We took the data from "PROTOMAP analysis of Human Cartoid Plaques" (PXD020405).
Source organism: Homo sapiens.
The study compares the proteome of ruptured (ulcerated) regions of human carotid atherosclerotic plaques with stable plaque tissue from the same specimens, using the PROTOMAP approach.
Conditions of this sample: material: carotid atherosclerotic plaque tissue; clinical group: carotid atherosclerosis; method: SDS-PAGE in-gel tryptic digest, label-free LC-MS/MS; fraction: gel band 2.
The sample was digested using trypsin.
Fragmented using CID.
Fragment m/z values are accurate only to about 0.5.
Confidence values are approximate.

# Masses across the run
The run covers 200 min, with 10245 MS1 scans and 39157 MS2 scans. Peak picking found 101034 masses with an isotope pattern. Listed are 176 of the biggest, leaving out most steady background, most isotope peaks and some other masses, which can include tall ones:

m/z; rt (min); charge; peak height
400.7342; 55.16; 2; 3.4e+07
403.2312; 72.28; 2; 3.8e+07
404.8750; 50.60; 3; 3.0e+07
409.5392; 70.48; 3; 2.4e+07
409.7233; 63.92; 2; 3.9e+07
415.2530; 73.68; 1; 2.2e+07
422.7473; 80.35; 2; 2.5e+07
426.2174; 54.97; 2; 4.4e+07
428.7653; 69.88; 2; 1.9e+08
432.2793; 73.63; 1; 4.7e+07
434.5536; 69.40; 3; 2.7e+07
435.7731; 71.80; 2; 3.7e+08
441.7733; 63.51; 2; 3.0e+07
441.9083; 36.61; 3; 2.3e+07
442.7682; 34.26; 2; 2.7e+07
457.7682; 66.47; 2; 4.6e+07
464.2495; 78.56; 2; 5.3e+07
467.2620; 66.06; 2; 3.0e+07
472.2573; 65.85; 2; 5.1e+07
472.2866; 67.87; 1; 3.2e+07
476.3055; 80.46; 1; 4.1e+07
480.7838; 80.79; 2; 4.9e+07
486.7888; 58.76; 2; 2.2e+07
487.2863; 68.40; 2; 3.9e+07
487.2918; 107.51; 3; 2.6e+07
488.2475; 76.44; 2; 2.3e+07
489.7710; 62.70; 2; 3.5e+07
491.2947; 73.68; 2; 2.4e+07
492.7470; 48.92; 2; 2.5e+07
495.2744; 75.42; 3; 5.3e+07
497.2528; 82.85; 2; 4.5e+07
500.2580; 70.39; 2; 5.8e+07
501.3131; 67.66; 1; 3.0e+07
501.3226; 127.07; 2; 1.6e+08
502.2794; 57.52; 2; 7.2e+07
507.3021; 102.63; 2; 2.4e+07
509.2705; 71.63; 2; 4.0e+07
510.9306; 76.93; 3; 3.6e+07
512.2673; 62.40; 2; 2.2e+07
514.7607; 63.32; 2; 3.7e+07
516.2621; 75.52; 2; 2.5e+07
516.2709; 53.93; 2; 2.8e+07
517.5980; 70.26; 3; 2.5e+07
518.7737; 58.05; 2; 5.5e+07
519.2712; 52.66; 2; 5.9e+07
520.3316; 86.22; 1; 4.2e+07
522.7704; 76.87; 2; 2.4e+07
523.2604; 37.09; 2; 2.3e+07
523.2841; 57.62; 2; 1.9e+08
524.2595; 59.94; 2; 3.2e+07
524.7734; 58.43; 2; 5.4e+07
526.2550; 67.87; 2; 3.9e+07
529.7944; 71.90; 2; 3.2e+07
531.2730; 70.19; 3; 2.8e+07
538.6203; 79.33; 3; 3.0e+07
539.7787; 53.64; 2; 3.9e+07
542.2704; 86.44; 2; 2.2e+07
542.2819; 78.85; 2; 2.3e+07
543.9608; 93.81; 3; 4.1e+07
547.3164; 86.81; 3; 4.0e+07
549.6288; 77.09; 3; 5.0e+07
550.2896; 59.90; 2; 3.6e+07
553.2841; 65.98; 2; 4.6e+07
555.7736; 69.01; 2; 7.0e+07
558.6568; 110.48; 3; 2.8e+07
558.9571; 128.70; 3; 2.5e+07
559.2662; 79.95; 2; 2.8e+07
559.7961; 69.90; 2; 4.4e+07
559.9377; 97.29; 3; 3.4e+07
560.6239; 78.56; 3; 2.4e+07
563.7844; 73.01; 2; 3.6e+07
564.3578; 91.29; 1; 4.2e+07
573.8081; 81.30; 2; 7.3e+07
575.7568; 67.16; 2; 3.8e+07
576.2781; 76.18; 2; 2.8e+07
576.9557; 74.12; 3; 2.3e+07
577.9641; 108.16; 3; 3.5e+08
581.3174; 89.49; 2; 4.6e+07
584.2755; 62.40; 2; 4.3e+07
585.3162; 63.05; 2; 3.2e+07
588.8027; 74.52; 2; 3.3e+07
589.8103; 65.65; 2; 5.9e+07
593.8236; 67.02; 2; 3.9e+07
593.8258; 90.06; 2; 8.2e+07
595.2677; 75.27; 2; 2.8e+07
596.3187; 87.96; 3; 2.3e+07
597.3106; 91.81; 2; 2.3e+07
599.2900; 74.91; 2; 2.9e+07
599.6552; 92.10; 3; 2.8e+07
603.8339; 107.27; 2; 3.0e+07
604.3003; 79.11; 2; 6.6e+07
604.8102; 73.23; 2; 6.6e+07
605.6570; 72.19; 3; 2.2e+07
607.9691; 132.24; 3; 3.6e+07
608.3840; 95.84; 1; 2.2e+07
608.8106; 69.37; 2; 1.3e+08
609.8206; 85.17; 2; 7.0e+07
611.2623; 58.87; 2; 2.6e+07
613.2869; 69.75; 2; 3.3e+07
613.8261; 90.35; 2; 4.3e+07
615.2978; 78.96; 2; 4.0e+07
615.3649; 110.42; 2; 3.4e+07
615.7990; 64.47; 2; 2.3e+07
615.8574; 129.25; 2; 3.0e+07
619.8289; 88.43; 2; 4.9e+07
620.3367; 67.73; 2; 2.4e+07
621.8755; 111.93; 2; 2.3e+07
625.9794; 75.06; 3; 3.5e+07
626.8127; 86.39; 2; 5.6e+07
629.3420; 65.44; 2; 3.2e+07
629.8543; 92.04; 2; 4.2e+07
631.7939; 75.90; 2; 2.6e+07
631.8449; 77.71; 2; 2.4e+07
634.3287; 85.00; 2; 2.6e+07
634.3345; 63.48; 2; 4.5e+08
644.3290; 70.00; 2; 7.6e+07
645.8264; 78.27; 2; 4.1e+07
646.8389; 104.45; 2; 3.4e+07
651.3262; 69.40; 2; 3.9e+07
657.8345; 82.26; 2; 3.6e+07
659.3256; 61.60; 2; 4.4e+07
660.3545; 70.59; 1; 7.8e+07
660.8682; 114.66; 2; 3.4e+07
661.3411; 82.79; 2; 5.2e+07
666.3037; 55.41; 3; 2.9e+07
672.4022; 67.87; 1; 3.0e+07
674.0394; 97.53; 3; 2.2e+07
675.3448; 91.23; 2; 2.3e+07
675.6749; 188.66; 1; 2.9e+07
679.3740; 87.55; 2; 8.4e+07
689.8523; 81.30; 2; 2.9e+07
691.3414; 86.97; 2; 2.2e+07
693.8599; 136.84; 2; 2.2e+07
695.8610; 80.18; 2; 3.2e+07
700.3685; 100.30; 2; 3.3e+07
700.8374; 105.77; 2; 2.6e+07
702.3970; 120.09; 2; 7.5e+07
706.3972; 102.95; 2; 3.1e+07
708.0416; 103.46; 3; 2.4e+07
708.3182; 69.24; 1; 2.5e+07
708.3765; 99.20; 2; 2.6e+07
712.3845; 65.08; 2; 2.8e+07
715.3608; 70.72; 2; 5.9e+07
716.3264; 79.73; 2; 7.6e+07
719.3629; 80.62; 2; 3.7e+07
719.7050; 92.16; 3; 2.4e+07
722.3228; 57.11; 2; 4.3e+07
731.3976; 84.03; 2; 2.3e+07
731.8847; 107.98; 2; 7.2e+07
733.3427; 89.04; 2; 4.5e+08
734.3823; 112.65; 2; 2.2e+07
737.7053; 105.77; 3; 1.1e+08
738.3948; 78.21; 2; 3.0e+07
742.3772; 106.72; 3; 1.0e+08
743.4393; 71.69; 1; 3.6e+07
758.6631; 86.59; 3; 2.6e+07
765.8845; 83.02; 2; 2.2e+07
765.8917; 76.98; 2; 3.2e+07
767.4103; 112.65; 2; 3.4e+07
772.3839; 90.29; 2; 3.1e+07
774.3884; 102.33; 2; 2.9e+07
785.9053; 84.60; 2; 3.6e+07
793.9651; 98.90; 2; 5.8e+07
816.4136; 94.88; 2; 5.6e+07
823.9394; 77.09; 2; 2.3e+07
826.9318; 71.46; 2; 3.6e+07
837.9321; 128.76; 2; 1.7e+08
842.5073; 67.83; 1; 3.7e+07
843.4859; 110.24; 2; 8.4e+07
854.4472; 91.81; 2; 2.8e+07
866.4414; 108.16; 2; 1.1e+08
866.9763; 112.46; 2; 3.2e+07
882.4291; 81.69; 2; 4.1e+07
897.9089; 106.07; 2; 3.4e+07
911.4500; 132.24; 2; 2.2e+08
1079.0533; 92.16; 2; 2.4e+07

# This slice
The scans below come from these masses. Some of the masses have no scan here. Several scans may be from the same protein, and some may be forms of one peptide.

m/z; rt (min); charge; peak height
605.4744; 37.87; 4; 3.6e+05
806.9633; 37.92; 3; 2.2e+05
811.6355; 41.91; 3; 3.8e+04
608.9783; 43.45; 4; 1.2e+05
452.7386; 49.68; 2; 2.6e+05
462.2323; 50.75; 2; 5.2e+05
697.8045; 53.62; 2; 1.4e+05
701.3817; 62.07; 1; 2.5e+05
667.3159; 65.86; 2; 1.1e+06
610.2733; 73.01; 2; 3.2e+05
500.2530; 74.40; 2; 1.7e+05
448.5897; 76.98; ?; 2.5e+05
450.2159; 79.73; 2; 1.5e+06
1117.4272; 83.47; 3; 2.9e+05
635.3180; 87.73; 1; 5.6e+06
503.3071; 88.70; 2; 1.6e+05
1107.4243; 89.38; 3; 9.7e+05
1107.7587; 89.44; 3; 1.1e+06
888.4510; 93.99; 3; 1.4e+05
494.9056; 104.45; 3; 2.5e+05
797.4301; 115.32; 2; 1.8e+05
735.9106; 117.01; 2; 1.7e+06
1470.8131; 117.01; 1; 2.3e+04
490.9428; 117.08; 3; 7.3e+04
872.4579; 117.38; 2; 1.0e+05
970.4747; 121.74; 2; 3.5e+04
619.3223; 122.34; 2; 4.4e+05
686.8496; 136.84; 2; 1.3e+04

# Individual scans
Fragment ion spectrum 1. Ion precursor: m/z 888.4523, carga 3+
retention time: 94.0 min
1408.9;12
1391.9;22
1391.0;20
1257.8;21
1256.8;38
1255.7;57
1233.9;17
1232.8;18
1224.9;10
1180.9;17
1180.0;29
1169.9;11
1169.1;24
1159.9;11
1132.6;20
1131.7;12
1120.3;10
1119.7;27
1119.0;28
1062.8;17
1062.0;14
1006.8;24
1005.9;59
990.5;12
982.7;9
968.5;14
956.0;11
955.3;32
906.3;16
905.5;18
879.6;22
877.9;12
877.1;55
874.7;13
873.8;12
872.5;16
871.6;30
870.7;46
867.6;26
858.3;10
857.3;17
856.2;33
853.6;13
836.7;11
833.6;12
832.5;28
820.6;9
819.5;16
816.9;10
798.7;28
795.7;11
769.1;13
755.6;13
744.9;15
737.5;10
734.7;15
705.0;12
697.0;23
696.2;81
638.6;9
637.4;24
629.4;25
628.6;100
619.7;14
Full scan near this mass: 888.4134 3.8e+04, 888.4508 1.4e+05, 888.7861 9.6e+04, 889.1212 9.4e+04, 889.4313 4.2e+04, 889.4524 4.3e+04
Assigned peaks: nothing assigned
Possible peptides: no peptide assigned

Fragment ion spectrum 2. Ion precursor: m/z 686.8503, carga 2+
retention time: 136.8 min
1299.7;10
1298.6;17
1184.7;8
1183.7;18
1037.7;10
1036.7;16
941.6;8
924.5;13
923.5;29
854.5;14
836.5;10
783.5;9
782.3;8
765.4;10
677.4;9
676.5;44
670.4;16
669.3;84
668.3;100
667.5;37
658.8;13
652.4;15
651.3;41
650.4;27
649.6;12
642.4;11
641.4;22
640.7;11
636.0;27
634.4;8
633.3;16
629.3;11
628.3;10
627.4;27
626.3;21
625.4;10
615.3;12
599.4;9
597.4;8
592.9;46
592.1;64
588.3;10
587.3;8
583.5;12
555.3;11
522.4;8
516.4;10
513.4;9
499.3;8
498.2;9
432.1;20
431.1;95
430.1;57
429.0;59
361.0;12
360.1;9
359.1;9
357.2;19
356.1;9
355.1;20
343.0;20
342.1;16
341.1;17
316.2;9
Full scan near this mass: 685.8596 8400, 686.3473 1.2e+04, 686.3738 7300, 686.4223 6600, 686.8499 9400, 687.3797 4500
Assigned peaks: y6 at 783.5, y10 at 1298.6, b4 at 431.1, b5 at 587.3, y2-NH3 at 316.2, y6-H2O at 765.4, precursor-H2O^2+ at 676.5, b4 isotope at 432.1, y10 isotope at 1299.7
Possible peptides:
1. AIVM[Oxidation]RYSAEWK via the M+3 peak, 0.80

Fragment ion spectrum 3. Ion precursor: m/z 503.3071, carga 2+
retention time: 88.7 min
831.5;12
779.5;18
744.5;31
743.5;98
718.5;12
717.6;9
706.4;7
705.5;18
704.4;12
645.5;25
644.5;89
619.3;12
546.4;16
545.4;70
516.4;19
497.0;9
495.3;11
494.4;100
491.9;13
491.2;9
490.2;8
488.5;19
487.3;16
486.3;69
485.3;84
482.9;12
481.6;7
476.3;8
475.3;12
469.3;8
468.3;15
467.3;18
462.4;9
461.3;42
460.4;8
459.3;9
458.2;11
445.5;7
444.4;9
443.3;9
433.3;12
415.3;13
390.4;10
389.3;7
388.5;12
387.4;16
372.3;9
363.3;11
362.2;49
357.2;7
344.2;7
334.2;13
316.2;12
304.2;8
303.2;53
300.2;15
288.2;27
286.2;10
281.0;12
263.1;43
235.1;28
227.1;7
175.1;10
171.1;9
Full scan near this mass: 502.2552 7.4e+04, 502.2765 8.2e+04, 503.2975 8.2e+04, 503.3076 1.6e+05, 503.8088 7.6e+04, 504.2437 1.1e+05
Assigned peaks: y1 at 175.1, y2 at 288.2, y3 at 387.4, y5 at 545.4, y6 at 644.5, y7 at 743.5, y7^2+ at 372.3, b2 at 263.1, b3 at 362.2, b4 at 461.3, b6 at 619.3, b7 at 718.5, b8 at 831.5, b3-H2O at 344.2, b4-H2O at 443.3, a2 at 235.1, a3 at 334.2, precursor-H2O^2+ at 494.4, b3 isotope at 363.3, b4 isotope at 462.4, y5 isotope at 546.4, y6 isotope at 645.5, y7 isotope at 744.5
Possible peptides:
1. VYVVGTVLR, 0.99

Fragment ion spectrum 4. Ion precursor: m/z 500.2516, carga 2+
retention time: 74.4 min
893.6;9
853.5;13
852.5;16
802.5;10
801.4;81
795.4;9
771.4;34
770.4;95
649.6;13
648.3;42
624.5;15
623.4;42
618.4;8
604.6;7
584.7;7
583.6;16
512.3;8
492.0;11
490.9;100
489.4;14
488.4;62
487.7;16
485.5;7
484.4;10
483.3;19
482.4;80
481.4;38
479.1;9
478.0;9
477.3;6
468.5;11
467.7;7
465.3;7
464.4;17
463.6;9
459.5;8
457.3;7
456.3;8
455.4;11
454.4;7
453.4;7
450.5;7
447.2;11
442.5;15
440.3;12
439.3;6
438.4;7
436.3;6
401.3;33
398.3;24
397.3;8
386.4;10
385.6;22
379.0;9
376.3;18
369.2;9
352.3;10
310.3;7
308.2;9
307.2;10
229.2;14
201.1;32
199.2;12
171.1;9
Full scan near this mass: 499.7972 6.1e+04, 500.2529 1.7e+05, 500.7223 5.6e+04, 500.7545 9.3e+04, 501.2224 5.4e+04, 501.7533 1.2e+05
Assigned peaks: y2 at 307.2, y6 at 801.4, y6^2+ at 401.3, b2 at 199.2, a2 at 171.1, precursor-H2O^2+ at 490.9, y6 isotope at 802.5
Possible peptides:
1. VVFM[Oxidation]SLC[Carbamidomethyl]K, 0.85

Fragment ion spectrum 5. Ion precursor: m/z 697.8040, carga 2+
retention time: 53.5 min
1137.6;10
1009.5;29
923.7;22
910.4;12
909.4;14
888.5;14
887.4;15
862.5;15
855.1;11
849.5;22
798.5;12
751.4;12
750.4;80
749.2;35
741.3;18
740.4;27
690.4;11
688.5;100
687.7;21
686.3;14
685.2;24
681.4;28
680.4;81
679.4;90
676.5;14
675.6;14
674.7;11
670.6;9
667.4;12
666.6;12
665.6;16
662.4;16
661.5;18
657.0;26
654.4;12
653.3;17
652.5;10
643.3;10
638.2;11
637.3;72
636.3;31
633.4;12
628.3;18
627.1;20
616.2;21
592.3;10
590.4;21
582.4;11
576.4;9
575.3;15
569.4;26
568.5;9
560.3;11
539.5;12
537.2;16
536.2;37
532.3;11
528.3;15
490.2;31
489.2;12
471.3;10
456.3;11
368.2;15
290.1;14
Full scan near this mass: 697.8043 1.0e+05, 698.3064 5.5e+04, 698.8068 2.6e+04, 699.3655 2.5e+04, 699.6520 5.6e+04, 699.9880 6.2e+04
Assigned peaks: y2 at 290.1, y4 at 490.2, y5 at 637.3, y6 at 750.4, y7 at 849.5, y8 at 1009.5, y9 at 1137.6, y9^2+ at 569.4, y10^2+ at 633.4, b3-H2O at 368.2, b4-H2O at 528.3, b6-H2O at 740.4, b7-H2O at 887.4, precursor-H2O^2+ at 688.5, y5 isotope at 638.2, y6 isotope at 751.4
Possible peptides:
1. EQQC[Carbamidomethyl]VIM[Oxidation]AEN[Deamidated]R, 0.90

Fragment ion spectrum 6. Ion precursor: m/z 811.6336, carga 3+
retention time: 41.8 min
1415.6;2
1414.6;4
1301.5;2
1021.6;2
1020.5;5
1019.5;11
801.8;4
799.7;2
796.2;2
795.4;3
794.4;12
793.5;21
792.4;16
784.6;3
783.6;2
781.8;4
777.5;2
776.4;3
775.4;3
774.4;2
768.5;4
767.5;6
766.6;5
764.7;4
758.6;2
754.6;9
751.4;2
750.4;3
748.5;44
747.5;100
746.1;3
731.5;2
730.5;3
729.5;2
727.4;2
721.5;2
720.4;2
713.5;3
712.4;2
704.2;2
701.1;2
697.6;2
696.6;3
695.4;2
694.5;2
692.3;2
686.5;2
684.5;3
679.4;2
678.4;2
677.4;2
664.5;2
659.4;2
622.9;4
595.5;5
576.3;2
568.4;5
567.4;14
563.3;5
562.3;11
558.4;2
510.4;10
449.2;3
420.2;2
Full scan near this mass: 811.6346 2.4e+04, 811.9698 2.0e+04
Assigned peaks: nothing assigned
Possible peptides: no peptide assigned

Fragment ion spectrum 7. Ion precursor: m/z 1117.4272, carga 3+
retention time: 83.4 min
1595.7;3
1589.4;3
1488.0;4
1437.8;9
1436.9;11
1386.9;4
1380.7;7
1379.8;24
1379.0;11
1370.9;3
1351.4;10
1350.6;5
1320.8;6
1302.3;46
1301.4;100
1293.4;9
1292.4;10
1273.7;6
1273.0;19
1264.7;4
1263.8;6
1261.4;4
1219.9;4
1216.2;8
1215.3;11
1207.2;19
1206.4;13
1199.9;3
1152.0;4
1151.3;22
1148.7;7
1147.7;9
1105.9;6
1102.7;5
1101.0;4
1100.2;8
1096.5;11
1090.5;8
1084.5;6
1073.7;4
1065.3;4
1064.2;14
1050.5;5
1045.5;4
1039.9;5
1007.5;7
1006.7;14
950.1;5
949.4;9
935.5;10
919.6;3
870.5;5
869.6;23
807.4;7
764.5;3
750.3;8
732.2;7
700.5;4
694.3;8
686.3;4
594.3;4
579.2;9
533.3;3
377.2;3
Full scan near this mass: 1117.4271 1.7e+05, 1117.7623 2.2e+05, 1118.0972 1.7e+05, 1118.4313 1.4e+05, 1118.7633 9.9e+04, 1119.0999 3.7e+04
Assigned peaks: y3 at 377.2, y5 at 579.2, y6 at 694.3, y8 at 935.5, y10 at 1147.7, y13^2+ at 764.5, y15^2+ at 869.6, y16^2+ at 949.4, y17^2+ at 1006.7, y18^2+ at 1064.2, y20^2+ at 1215.3, y22^2+ at 1301.4, y23^2+ at 1350.6, y24^2+ at 1379.0, y25^2+ at 1436.9, b5 at 594.3, b7 at 750.3, b19^2+ at 1102.7, b24^2+ at 1386.9, b26^2+ at 1488.0, b14-H2O at 1595.7, y19^2+ or b20^2+ at 1151.3, b11-H2O or y20-H2O^2+ at 1206.4, y21^2+ or b22^2+ at 1273.0, y22-H2O^2+ or y22-NH3^2+ at 1292.4, y10 isotope at 1148.7
Possible peptides:
1. DTDM[Oxidation]DGVGDQC[Propionamide]DNC[Carbamidomethyl]PLEHNPDQLDSDSDR, 0.75

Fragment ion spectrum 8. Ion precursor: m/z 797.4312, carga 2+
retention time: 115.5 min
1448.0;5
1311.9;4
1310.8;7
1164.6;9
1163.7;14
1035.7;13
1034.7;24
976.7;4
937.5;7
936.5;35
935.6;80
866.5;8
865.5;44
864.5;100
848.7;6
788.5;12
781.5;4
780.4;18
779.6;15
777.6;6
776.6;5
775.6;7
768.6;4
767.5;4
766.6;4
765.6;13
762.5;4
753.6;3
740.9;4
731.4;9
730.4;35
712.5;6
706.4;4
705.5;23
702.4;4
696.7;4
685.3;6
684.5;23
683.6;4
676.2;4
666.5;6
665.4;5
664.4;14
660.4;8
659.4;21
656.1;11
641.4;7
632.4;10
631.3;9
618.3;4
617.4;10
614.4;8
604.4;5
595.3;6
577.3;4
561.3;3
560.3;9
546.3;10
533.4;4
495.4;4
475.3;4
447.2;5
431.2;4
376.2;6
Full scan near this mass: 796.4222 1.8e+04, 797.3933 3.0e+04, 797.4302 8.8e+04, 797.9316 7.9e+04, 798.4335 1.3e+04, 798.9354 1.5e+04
Assigned peaks: y5 at 533.4, y8 at 864.5, y9 at 935.6, y10 at 1034.7, y11 at 1163.7, y12 at 1310.8, y12^2+ at 656.1, y13^2+ at 705.5, b4 at 431.2, b5 at 560.3, b6 at 659.4, b7 at 730.4, b6-H2O at 641.4, b7-H2O at 712.5, a6 at 631.3, a7 at 702.4, precursor-H2O^2+ at 788.5, b5 isotope at 561.3, b6 isotope at 660.4, b7 isotope at 731.4, y8 isotope at 865.5, y9 isotope at 936.5, y10 isotope at 1035.7, y11 isotope at 1164.6, y12 isotope at 1311.9
Possible peptides:
1. LAVM[Oxidation]EVAPSFSSVLK, 0.99

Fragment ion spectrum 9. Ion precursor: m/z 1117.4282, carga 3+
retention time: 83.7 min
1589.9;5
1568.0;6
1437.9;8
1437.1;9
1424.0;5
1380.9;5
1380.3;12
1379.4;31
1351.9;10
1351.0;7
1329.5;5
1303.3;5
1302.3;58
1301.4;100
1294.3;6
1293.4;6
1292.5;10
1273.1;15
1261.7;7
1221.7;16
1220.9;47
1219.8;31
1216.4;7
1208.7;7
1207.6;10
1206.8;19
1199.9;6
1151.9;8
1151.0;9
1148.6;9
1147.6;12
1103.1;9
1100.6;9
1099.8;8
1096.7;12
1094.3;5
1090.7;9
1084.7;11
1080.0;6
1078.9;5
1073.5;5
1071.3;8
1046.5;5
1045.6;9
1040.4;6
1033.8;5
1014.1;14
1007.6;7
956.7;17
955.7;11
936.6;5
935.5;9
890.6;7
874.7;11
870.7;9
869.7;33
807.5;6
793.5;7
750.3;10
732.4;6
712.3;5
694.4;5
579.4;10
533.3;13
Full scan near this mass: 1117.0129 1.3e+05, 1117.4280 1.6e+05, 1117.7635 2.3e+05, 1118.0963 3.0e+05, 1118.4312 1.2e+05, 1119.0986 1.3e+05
Assigned peaks: y5 at 579.4, y6 at 694.4, y8 at 935.5, y10 at 1147.6, y11 at 1261.7, y15^2+ at 869.7, y16^2+ at 956.7, y18^2+ at 1071.3, y22^2+ at 1301.4, y24^2+ at 1379.4, y27^2+ at 1568.0, b7 at 750.3, b7-H2O at 732.4, b18^2+ or y27^3+ at 1045.6, b20^2+ or y19^2+ at 1151.0, y8 isotope at 936.6, y10 isotope at 1148.6
Possible peptides:
1. DTDM[Oxidation]DGVGDQC[Carbamidomethyl]DNC[Propionamide]PLEHNPDQLDSDSDR, 0.85

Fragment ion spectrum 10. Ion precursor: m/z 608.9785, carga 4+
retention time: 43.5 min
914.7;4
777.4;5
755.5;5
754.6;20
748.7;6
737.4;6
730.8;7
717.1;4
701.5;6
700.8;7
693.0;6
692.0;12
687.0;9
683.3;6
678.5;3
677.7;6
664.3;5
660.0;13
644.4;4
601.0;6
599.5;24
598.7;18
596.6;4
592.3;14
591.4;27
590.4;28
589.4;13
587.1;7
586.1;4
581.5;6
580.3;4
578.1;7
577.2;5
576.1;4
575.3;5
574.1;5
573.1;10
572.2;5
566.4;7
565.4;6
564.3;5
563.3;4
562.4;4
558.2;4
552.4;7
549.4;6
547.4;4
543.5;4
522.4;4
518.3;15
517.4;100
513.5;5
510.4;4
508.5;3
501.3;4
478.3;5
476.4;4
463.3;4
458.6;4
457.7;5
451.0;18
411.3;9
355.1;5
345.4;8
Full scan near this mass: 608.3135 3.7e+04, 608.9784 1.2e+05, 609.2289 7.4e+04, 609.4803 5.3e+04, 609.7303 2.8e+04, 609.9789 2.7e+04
Assigned peaks: y3 at 463.3, y6^2+ at 411.3, y8^2+ at 517.4, y11^2+ at 660.0, y19^3+ at 754.6, b13-H2O^2+ at 692.0
Possible peptides:
1. GDAC[Carbamidomethyl]DHDDDNDGIPDDKDNC[Propionamide]R, 0.70

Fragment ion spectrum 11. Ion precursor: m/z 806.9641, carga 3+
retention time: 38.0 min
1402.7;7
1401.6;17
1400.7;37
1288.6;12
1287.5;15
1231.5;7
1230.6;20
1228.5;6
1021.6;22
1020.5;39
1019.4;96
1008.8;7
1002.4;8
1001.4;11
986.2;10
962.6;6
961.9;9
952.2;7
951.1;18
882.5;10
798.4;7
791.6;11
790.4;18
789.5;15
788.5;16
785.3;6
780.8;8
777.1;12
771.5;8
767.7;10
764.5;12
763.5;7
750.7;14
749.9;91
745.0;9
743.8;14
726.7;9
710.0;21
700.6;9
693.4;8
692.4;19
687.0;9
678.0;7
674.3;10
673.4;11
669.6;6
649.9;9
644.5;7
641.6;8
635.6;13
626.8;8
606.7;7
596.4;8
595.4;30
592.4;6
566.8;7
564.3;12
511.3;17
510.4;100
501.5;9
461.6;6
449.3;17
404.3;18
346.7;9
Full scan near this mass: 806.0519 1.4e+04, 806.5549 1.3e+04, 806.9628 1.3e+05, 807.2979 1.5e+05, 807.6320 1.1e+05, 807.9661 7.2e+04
Assigned peaks: y3 at 449.3, y4 at 564.3, y5 at 692.4, y5^2+ at 346.7, y8 at 1019.4, y8^2+ at 510.4, y9^2+ at 566.8, y10^2+ at 595.4, y12^2+ at 710.0, y13^2+ at 767.7, y15^2+ at 882.5, y16^2+ at 951.1, y17^2+ at 1008.8, b4 at 404.3, b7 at 771.5, b9 at 1001.4, b9^2+ at 501.5, b11 at 1230.6, b12 at 1287.5, b13 at 1400.7, b18^2+ at 986.2, y6-NH3 at 790.4, b11-H2O^2+ at 606.7, y5 isotope at 693.4, y6-NH3 isotope at 791.6, b9 isotope at 1002.4, y8 isotope at 1020.5, b11 isotope at 1231.5, b12 isotope at 1288.6, b13 isotope at 1401.6
Possible peptides:
1. GDAC[Carbamidomethyl]DHDDDNDGIPDDKDNC[Carbamidomethyl]R, 0.99

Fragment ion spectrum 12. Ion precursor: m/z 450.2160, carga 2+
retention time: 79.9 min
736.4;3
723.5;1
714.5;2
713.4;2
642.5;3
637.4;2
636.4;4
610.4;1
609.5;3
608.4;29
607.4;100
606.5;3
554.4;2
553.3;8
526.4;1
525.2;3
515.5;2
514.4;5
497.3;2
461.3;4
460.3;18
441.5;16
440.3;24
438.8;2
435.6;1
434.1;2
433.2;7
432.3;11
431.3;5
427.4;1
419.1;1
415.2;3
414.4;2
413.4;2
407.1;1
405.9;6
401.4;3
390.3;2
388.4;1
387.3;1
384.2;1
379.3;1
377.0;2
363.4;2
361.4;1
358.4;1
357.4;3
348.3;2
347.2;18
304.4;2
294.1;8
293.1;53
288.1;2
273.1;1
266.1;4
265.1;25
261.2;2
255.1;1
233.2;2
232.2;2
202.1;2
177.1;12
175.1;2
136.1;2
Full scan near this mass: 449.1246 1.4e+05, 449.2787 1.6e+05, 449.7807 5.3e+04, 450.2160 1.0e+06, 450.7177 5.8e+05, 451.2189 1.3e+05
Assigned peaks: y3 at 347.2, y4 at 460.3, y5 at 607.4, y6 at 736.4, b2 at 293.1, b3 at 440.3, b4 at 553.3, a2 at 265.1, y4 isotope at 461.3, b4 isotope at 554.4, y5 isotope at 608.4
Possible peptides:
1. YEFLN[Deamidated]GR, 0.90

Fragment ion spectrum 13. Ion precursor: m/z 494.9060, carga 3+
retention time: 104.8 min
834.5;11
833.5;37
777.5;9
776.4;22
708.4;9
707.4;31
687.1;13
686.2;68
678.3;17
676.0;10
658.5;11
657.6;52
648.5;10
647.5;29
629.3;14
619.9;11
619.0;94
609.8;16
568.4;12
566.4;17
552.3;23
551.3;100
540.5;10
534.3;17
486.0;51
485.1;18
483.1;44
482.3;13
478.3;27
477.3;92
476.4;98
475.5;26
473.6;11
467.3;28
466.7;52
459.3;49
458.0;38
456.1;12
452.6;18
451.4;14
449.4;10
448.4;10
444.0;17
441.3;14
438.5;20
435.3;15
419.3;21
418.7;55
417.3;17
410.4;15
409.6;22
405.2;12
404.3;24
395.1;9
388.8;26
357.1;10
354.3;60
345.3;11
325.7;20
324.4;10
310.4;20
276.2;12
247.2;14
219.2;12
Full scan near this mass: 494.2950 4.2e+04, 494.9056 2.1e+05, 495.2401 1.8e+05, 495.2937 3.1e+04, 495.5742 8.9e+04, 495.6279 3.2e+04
Assigned peaks: y3 at 404.3, y4 at 551.3, y6 at 707.4, y6^2+ at 354.3, y7^2+ at 418.7, y8^2+ at 475.5, y9^2+ at 568.4, y10^2+ at 619.0, b2 at 247.2, b5 at 647.5, b6 at 776.4, b6^2+ at 388.8, b7 at 833.5, b7^2+ at 417.3, b8^2+ at 466.7, b9^2+ at 540.5, b11^2+ at 676.0, b8-H2O^2+ at 458.0, a2 at 219.2, b4 or y4-NH3 at 534.3, y4 isotope at 552.3, b5 isotope at 648.5, y6 isotope at 708.4, b6 isotope at 777.5, b7 isotope at 834.5
Possible peptides:
1. FVTWIEGVM[Oxidation]RN[Deamidated]N, 0.55
2. FVTWIEGVM[Oxidation]RNN[Deamidated], 0.35

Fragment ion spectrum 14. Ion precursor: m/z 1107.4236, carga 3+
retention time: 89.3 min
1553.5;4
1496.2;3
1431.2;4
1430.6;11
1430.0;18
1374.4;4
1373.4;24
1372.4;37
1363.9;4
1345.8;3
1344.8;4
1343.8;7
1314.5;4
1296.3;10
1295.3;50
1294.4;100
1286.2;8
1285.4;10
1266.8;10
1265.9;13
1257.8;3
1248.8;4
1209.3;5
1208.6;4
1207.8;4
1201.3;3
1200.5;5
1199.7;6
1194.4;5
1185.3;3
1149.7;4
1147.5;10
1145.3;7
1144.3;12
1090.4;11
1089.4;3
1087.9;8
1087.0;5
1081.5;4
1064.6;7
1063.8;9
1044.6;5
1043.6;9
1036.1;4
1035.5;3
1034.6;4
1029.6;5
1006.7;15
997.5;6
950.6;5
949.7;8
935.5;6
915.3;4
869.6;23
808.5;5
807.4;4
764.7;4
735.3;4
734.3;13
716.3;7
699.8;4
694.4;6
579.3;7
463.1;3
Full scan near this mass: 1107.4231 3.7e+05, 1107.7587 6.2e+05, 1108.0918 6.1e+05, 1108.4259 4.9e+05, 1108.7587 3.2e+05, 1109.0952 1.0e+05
Against scan 9, this peptide measures about 30.01 Da lighter. Shared peaks include scan 9's y5, y6, y8, y10 and y15^2+.
Assigned peaks: y5 at 579.3, y6 at 694.4, y7 at 807.4, y8 at 935.5, y10 at 1147.5, y15^2+ at 869.6, y16^2+ at 949.7, y17^2+ at 1006.7, y18^2+ at 1063.8, y19^2+ at 1144.3, y21^2+ at 1265.9, y22^2+ at 1294.4, y23^2+ at 1343.8, y24^2+ at 1372.4, y25^2+ at 1430.0, b4 at 463.1, b7 at 734.3, b11 at 1194.4, b7-H2O at 716.3, y22-H2O^2+ or y22-NH3^2+ at 1285.4, b7 isotope at 735.3
Possible peptides:
1. DTDMDGVGDQC[Carbamidomethyl]DNC[Carbamidomethyl]PLEHNPDQLDSDSDR, 0.99

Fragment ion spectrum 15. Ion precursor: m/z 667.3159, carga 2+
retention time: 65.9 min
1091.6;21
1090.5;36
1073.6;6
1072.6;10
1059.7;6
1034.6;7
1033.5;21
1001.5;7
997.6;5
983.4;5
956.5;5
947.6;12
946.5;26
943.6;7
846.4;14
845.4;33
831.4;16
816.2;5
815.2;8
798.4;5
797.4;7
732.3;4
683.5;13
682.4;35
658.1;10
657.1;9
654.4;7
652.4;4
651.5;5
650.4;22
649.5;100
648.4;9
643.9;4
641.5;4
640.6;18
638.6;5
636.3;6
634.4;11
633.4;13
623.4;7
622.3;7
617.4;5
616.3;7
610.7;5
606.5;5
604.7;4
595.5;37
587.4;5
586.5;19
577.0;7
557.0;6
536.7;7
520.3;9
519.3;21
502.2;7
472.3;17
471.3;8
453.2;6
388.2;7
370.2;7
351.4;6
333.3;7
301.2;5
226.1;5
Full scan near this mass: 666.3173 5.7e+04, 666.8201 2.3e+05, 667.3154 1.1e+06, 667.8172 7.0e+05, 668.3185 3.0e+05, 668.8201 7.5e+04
Assigned peaks: y6 at 633.4, y8 at 831.4, y9 at 946.5, b3 at 388.2, y5-NH3 at 519.3, y6-NH3 at 616.3, b3-H2O at 370.2, precursor-H2O^2+ at 658.1, y5-NH3 isotope at 520.3, y9 isotope at 947.6
Possible peptides:
1. LC[Carbamidomethyl]NN[Deamidated]PTPQFGGK, 0.30
2. LC[Carbamidomethyl]NNPTPQFGGK via the M+1 peak, 0.10

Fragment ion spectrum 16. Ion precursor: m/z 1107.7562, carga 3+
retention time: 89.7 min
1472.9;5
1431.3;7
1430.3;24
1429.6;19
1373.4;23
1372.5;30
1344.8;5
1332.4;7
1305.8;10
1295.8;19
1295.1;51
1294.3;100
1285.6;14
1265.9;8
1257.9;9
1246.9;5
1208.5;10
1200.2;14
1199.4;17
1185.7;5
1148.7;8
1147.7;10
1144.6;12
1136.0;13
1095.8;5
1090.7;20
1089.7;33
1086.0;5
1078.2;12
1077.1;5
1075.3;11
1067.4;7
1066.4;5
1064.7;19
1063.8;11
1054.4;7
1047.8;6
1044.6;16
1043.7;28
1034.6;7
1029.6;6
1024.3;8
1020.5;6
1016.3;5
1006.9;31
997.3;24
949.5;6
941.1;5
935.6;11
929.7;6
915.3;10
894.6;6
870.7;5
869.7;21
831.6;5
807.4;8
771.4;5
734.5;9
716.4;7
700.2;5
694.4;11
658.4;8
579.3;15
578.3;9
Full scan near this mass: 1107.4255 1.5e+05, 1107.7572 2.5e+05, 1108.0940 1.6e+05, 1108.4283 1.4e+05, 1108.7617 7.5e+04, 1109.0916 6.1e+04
Relative to scan 14, the neutral mass is about 1.00 Da heavier. Shared peaks include that scan's y8, y10, y15^2+, y17^2+, y19^2+, y21^2+, y22^2+ and y25^2+.
Assigned peaks: y5 at 579.3, y6 at 694.4, y7 at 807.4, y8 at 935.6, y10 at 1147.7, y15^2+ at 869.7, y17^2+ at 1006.9, y18^2+ at 1064.7, y19^2+ at 1144.6, y20^2+ at 1208.5, y21^2+ at 1265.9, y22^2+ at 1294.3, y25^2+ at 1430.3, b5 at 578.3, b22^2+ at 1257.9, y22-H2O^2+ at 1285.6, b7-H2O at 716.4, b10-H2O at 1016.3, y24^2+ or b24^2+ at 1372.5, y10 isotope at 1148.7
Possible peptides:
1. DTDMDGVGDQC[Carbamidomethyl]DNC[Carbamidomethyl]PLEHN[Deamidated]PDQLDSDSDR, 0.55
2. DTDMDGVGDQC[Carbamidomethyl]DN[Deamidated]C[Carbamidomethyl]PLEHNPDQLDSDSDR, 0.30
3. DTDMDGVGDQC[Carbamidomethyl]DNC[Carbamidomethyl]PLEHNPDQ[Deamidated]LDSDSDR, 0.05

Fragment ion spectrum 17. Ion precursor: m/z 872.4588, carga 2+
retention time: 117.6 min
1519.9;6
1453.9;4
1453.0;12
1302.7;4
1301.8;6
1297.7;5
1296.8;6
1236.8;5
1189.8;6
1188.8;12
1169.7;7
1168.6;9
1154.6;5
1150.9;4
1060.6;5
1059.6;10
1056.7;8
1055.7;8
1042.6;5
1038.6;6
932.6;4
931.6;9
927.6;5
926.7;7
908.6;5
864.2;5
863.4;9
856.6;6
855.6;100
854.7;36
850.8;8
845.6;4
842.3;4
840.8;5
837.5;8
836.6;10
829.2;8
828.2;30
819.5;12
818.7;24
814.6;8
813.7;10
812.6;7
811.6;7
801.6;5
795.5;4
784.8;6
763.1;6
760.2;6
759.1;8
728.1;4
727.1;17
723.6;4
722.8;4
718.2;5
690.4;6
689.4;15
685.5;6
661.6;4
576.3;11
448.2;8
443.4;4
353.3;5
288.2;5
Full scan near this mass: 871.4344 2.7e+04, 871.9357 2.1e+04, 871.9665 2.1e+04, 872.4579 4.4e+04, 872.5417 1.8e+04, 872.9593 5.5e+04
Assigned peaks: y4 at 448.2, y5 at 576.3, y6 at 689.4, y7 at 818.7, y8 at 931.6, y9 at 1059.6, y10 at 1188.8, y11 at 1301.8, b4 at 443.4, b6 at 685.5, b7 at 813.7, b8 at 926.7, b9 at 1055.7, b10 at 1168.6, b11 at 1296.8, b12 at 1453.0, b12^2+ at 727.1, b14^2+ at 828.2, y7-NH3 at 801.6, y9-NH3 at 1042.6, b7-H2O at 795.5, b8-H2O at 908.6, b9-NH3 at 1038.6, b10-H2O at 1150.9, precursor-H2O^2+ at 863.4, y6 isotope at 690.4, y7 isotope at 819.5, b8 isotope at 927.6, y8 isotope at 932.6, y9 isotope at 1060.6, b10 isotope at 1169.7, y10 isotope at 1189.8, b11 isotope at 1297.7, y11 isotope at 1302.7, b12 isotope at 1453.9
Possible peptides:
1. LSLEIEQLELQRDSA, 0.99

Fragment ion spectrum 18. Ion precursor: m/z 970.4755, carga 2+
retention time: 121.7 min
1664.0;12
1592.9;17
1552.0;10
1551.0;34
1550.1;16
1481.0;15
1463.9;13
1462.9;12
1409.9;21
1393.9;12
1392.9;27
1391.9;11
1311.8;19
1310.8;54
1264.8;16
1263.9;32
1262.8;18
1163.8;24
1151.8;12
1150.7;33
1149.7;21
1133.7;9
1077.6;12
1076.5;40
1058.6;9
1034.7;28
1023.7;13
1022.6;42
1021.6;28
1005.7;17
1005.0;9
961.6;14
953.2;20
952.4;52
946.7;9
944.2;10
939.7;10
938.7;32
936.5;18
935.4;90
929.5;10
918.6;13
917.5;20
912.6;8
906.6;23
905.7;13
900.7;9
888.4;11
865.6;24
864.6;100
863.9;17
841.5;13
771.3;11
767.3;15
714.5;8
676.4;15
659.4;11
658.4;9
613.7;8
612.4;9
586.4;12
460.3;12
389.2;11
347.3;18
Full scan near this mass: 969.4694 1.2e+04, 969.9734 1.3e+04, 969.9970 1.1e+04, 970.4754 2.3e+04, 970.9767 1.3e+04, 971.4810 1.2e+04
Compared with scan 8, the neutral mass is about 346.09 Da heavier. The peaks in common include that scan's y8, y10, y11 and y12. Moved by the same mass: scan 8's b6 to 1005.7 (b9 here), b7 to 1076.5 (b10 here).
Assigned peaks: y8 at 864.6, y10 at 1034.7, y11 at 1163.8, y12 at 1310.8, y13 at 1409.9, y14 at 1481.0, b3 at 347.3, b4 at 460.3, b9 at 1005.7, b10 at 1076.5, y13-H2O at 1391.9, y14-H2O at 1462.9, y14-NH3 at 1463.9, b6-H2O at 612.4, b10-H2O at 1058.6, precursor-H2O^2+ at 961.6, y8 isotope at 865.6, b10 isotope at 1077.6, y12 isotope at 1311.8
Possible peptides:
1. C[Carbamidomethyl]EGLAVM[Oxidation]EVAPSFSSVLK, 0.99

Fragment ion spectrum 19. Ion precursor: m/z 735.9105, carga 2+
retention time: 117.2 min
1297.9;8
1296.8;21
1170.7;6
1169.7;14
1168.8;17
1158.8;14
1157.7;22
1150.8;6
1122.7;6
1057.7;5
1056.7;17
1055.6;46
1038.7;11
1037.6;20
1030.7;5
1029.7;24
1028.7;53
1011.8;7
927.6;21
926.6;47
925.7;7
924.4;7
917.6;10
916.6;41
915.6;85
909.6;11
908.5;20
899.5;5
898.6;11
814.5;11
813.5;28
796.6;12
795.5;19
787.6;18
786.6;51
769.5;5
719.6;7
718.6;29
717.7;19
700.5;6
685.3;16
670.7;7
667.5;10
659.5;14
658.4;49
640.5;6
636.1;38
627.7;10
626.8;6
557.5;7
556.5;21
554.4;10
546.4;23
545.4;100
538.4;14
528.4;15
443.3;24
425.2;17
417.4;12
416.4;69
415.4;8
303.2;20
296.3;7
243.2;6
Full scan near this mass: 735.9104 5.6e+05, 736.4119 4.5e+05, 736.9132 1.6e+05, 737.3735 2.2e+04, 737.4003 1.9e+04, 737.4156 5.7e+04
Relative to scan 17, this peptide measures about 273.10 Da lighter. Recurring here: scan 17's b4, b6, b7, b8, b9, b10 and b11. Shifted by that mass: that scan's y5 to 303.2 (y2 here), y6 to 416.4 (y3 here), y7 to 545.4 (y4 here), y8 to 658.4 (y5 here), y9 to 786.6 (y6 here).
Assigned peaks: y2 at 303.2, y3 at 416.4, y4 at 545.4, y5 at 658.4, y6 at 786.6, y7 at 915.6, y8 at 1028.7, y9 at 1157.7, y10^2+ at 636.1, b4 at 443.3, b5 at 556.5, b6 at 685.3, b7 at 813.5, b8 at 926.6, b9 at 1055.6, b10 at 1168.8, b11 at 1296.8, y5-H2O at 640.5, y6-NH3 at 769.5, b3-H2O at 296.3, b4-H2O at 425.2, b5-H2O at 538.4, b6-H2O at 667.5, b7-H2O at 795.5, b8-H2O at 908.5, b9-H2O at 1037.6, b10-H2O at 1150.8, a4 at 415.4, a5 at 528.4, y7-NH3 or a8 at 898.6, y3 isotope at 417.4, y4 isotope at 546.4, b5 isotope at 557.5, y5 isotope at 659.5, y6 isotope at 787.6, b7-H2O isotope at 796.6, b7 isotope at 814.5, b8-H2O isotope at 909.6, y7 isotope at 916.6, b8 isotope at 927.6, y8 isotope at 1029.7, b9-H2O isotope at 1038.7, b9 isotope at 1056.7, y9 isotope at 1158.8, b10 isotope at 1169.7, b11 isotope at 1297.9
Possible peptides:
1. LSLEIEQLELQR, 0.99

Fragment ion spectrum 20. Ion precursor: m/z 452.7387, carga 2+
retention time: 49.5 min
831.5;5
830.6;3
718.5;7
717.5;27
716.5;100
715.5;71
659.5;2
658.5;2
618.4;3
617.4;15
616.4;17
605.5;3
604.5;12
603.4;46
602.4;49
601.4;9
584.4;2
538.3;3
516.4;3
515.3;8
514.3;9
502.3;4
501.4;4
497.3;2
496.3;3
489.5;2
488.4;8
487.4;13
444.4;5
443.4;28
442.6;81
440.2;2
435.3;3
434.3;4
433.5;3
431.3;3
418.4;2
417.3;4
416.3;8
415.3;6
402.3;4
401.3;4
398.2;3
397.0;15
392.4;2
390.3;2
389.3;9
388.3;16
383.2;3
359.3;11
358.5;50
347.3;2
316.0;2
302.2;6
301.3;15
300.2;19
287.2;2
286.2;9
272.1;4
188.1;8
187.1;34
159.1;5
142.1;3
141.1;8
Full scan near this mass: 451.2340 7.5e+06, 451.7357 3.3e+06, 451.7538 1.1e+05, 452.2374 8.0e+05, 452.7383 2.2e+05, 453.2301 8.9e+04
Assigned peaks: b2 at 187.1, y5 or b6 at 617.4
Possible peptides:
1. VSTEAELR, 0.50
2. WDSLVQR via the M+1 peak, 0.15

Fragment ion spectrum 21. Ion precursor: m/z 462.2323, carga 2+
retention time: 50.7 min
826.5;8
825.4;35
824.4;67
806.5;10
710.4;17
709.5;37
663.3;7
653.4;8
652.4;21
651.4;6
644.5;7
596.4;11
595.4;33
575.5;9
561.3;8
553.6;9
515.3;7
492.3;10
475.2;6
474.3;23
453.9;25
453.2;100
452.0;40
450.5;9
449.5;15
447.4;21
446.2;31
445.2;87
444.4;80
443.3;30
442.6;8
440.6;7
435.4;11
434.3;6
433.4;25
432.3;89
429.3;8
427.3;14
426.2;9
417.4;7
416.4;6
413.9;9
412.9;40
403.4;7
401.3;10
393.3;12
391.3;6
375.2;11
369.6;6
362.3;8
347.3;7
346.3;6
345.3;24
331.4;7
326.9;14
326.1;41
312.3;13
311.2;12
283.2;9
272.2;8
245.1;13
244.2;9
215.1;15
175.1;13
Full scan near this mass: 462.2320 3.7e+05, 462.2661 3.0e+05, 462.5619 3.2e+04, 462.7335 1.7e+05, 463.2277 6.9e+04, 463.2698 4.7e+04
Assigned peaks: y1 at 175.1, y3 at 345.3, y4 at 432.3, y5 at 595.4, y6 at 652.4, y7 at 709.5, y8 at 824.4, y8^2+ at 412.9, b2 at 215.1, b3 at 272.2, b5 at 492.3, y8-H2O at 806.5, b4-H2O at 311.2, b5-H2O at 474.3, b6-H2O at 561.3, a3 at 244.2, precursor-H2O^2+ at 453.2, y4 isotope at 433.4, y5 isotope at 596.4, y6 isotope at 653.4, y7 isotope at 710.4, y8 isotope at 825.4
Possible peptides:
1. VN[Deamidated]GGYSGLR, 0.99

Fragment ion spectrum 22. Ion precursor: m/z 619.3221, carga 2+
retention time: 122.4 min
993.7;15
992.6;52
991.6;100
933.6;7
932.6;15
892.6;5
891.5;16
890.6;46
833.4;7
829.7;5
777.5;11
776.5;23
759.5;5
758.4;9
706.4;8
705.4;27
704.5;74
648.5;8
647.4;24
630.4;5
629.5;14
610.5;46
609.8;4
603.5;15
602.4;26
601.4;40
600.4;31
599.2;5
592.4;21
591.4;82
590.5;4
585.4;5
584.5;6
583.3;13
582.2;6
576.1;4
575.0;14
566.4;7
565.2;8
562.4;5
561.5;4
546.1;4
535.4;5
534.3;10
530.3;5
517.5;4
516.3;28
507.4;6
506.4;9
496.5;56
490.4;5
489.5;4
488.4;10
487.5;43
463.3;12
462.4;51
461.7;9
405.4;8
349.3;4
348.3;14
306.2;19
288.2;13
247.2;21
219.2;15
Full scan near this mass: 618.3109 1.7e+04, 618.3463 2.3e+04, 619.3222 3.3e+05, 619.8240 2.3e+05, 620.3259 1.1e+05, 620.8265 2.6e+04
Assigned peaks: y2 at 306.2, y3 at 405.4, y4 at 462.4, y5 at 591.4, y6 at 704.5, y7 at 890.6, y8 at 991.6, y8^2+ at 496.5, y9^2+ at 546.1, b2 at 247.2, b3 at 348.3, b4 at 534.3, b5 at 647.4, b6 at 776.5, b7 at 833.4, b8 at 932.6, y2-H2O at 288.2, b4-H2O at 516.3, b5-H2O at 629.5, b6-H2O at 758.4, a2 at 219.2, a4 at 506.4, precursor-H2O^2+ at 610.5, y4 isotope at 463.3, b4-H2O isotope at 517.5, y5 isotope at 592.4, b5 isotope at 648.5, y6 isotope at 705.4, b6-H2O isotope at 759.5, b6 isotope at 777.5, y7 isotope at 891.5, b8 isotope at 933.6, y8 isotope at 992.6
Possible peptides:
1. FVTWIEGVMR, 0.99

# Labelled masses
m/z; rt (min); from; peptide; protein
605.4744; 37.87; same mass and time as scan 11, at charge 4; GDAC[Carbamidomethyl]DHDDDNDGIPDDKDNC[Carbamidomethyl]R; THBS1
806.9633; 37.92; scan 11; GDAC[Carbamidomethyl]DHDDDNDGIPDDKDNC[Carbamidomethyl]R; THBS1
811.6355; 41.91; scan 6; no label; -
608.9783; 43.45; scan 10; GDAC[Carbamidomethyl]DHDDDNDGIPDDKDNC[Propionamide]R (uncertain); THBS1, if the peptide is right
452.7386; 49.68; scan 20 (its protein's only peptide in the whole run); VSTEAELR (only a guess); SYCP1, if the peptide is right (rests on one peptide)
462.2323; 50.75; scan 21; VN[Deamidated]GGYSGLR; MAN1A1
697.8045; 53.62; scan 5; EQQC[Carbamidomethyl]VIM[Oxidation]AEN[Deamidated]R; PLG (or a close relative)
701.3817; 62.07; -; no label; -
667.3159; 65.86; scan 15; LC[Carbamidomethyl]NN[Deamidated]PTPQFGGK (only a guess); THBS1, if the peptide is right
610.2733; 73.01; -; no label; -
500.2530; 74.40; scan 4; VVFM[Oxidation]SLC[Carbamidomethyl]K; MAMDC2
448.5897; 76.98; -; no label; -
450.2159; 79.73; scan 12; YEFLN[Deamidated]GR; PLG
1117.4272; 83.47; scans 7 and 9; DTDM[Oxidation]DGVGDQC[Carbamidomethyl]DNC[Propionamide]PLEHNPDQLDSDSDR; THBS1
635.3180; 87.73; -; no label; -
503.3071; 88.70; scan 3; VYVVGTVLR; C4BPA
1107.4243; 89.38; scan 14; DTDMDGVGDQC[Carbamidomethyl]DNC[Carbamidomethyl]PLEHNPDQLDSDSDR; THBS1
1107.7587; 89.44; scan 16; DTDMDGVGDQC[Carbamidomethyl]DNC[Carbamidomethyl]PLEHN[Deamidated]PDQLDSDSDR (site uncertain); THBS1
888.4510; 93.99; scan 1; no label; -
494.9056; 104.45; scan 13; FVTWIEGVM[Oxidation]RN[Deamidated]N (site uncertain); PLG
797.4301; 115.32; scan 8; LAVM[Oxidation]EVAPSFSSVLK; MYLK
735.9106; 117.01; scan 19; LSLEIEQLELQR; C4BPA
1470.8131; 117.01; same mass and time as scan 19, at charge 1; LSLEIEQLELQR; C4BPA
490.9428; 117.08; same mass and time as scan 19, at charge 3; LSLEIEQLELQR; C4BPA
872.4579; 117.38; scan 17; LSLEIEQLELQRDSA; C4BPA
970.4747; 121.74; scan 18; C[Carbamidomethyl]EGLAVM[Oxidation]EVAPSFSSVLK; a variant or close relative of MYLK
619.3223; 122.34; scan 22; FVTWIEGVMR; PLG
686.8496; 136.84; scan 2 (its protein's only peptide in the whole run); AIVM[Oxidation]RYSAEWK via the M+3 peak (uncertain); IARS1, if the peptide is right (rests on one peptide)

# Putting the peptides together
- Scans 3, 17 and 19: 3 peptides of C4b-binding protein alpha chain (C4BPA, P04003). These scans cover residues 321-329 and 574-588 of its 597 residues.
- Scans 5, 12, 13 and 22: 4 peptides of Plasminogen (PLG, P00747). These scans cover residues 70-80, 732-738 and 799-810 of its 810 residues. 1 of the peptides could also come from a close relative.
- Scans 8 and 18: 2 peptides of Myosin light chain kinase, smooth muscle (MYLK, Q15746) or of its close relatives.
- Scans 9, 11, 14 and 16: 2 peptides of Thrombospondin-1 (THBS1, P07996). These scans cover residues 823-851 and 891-911 of its 1170 residues. Scans 7, 10 and 15 may belong here too.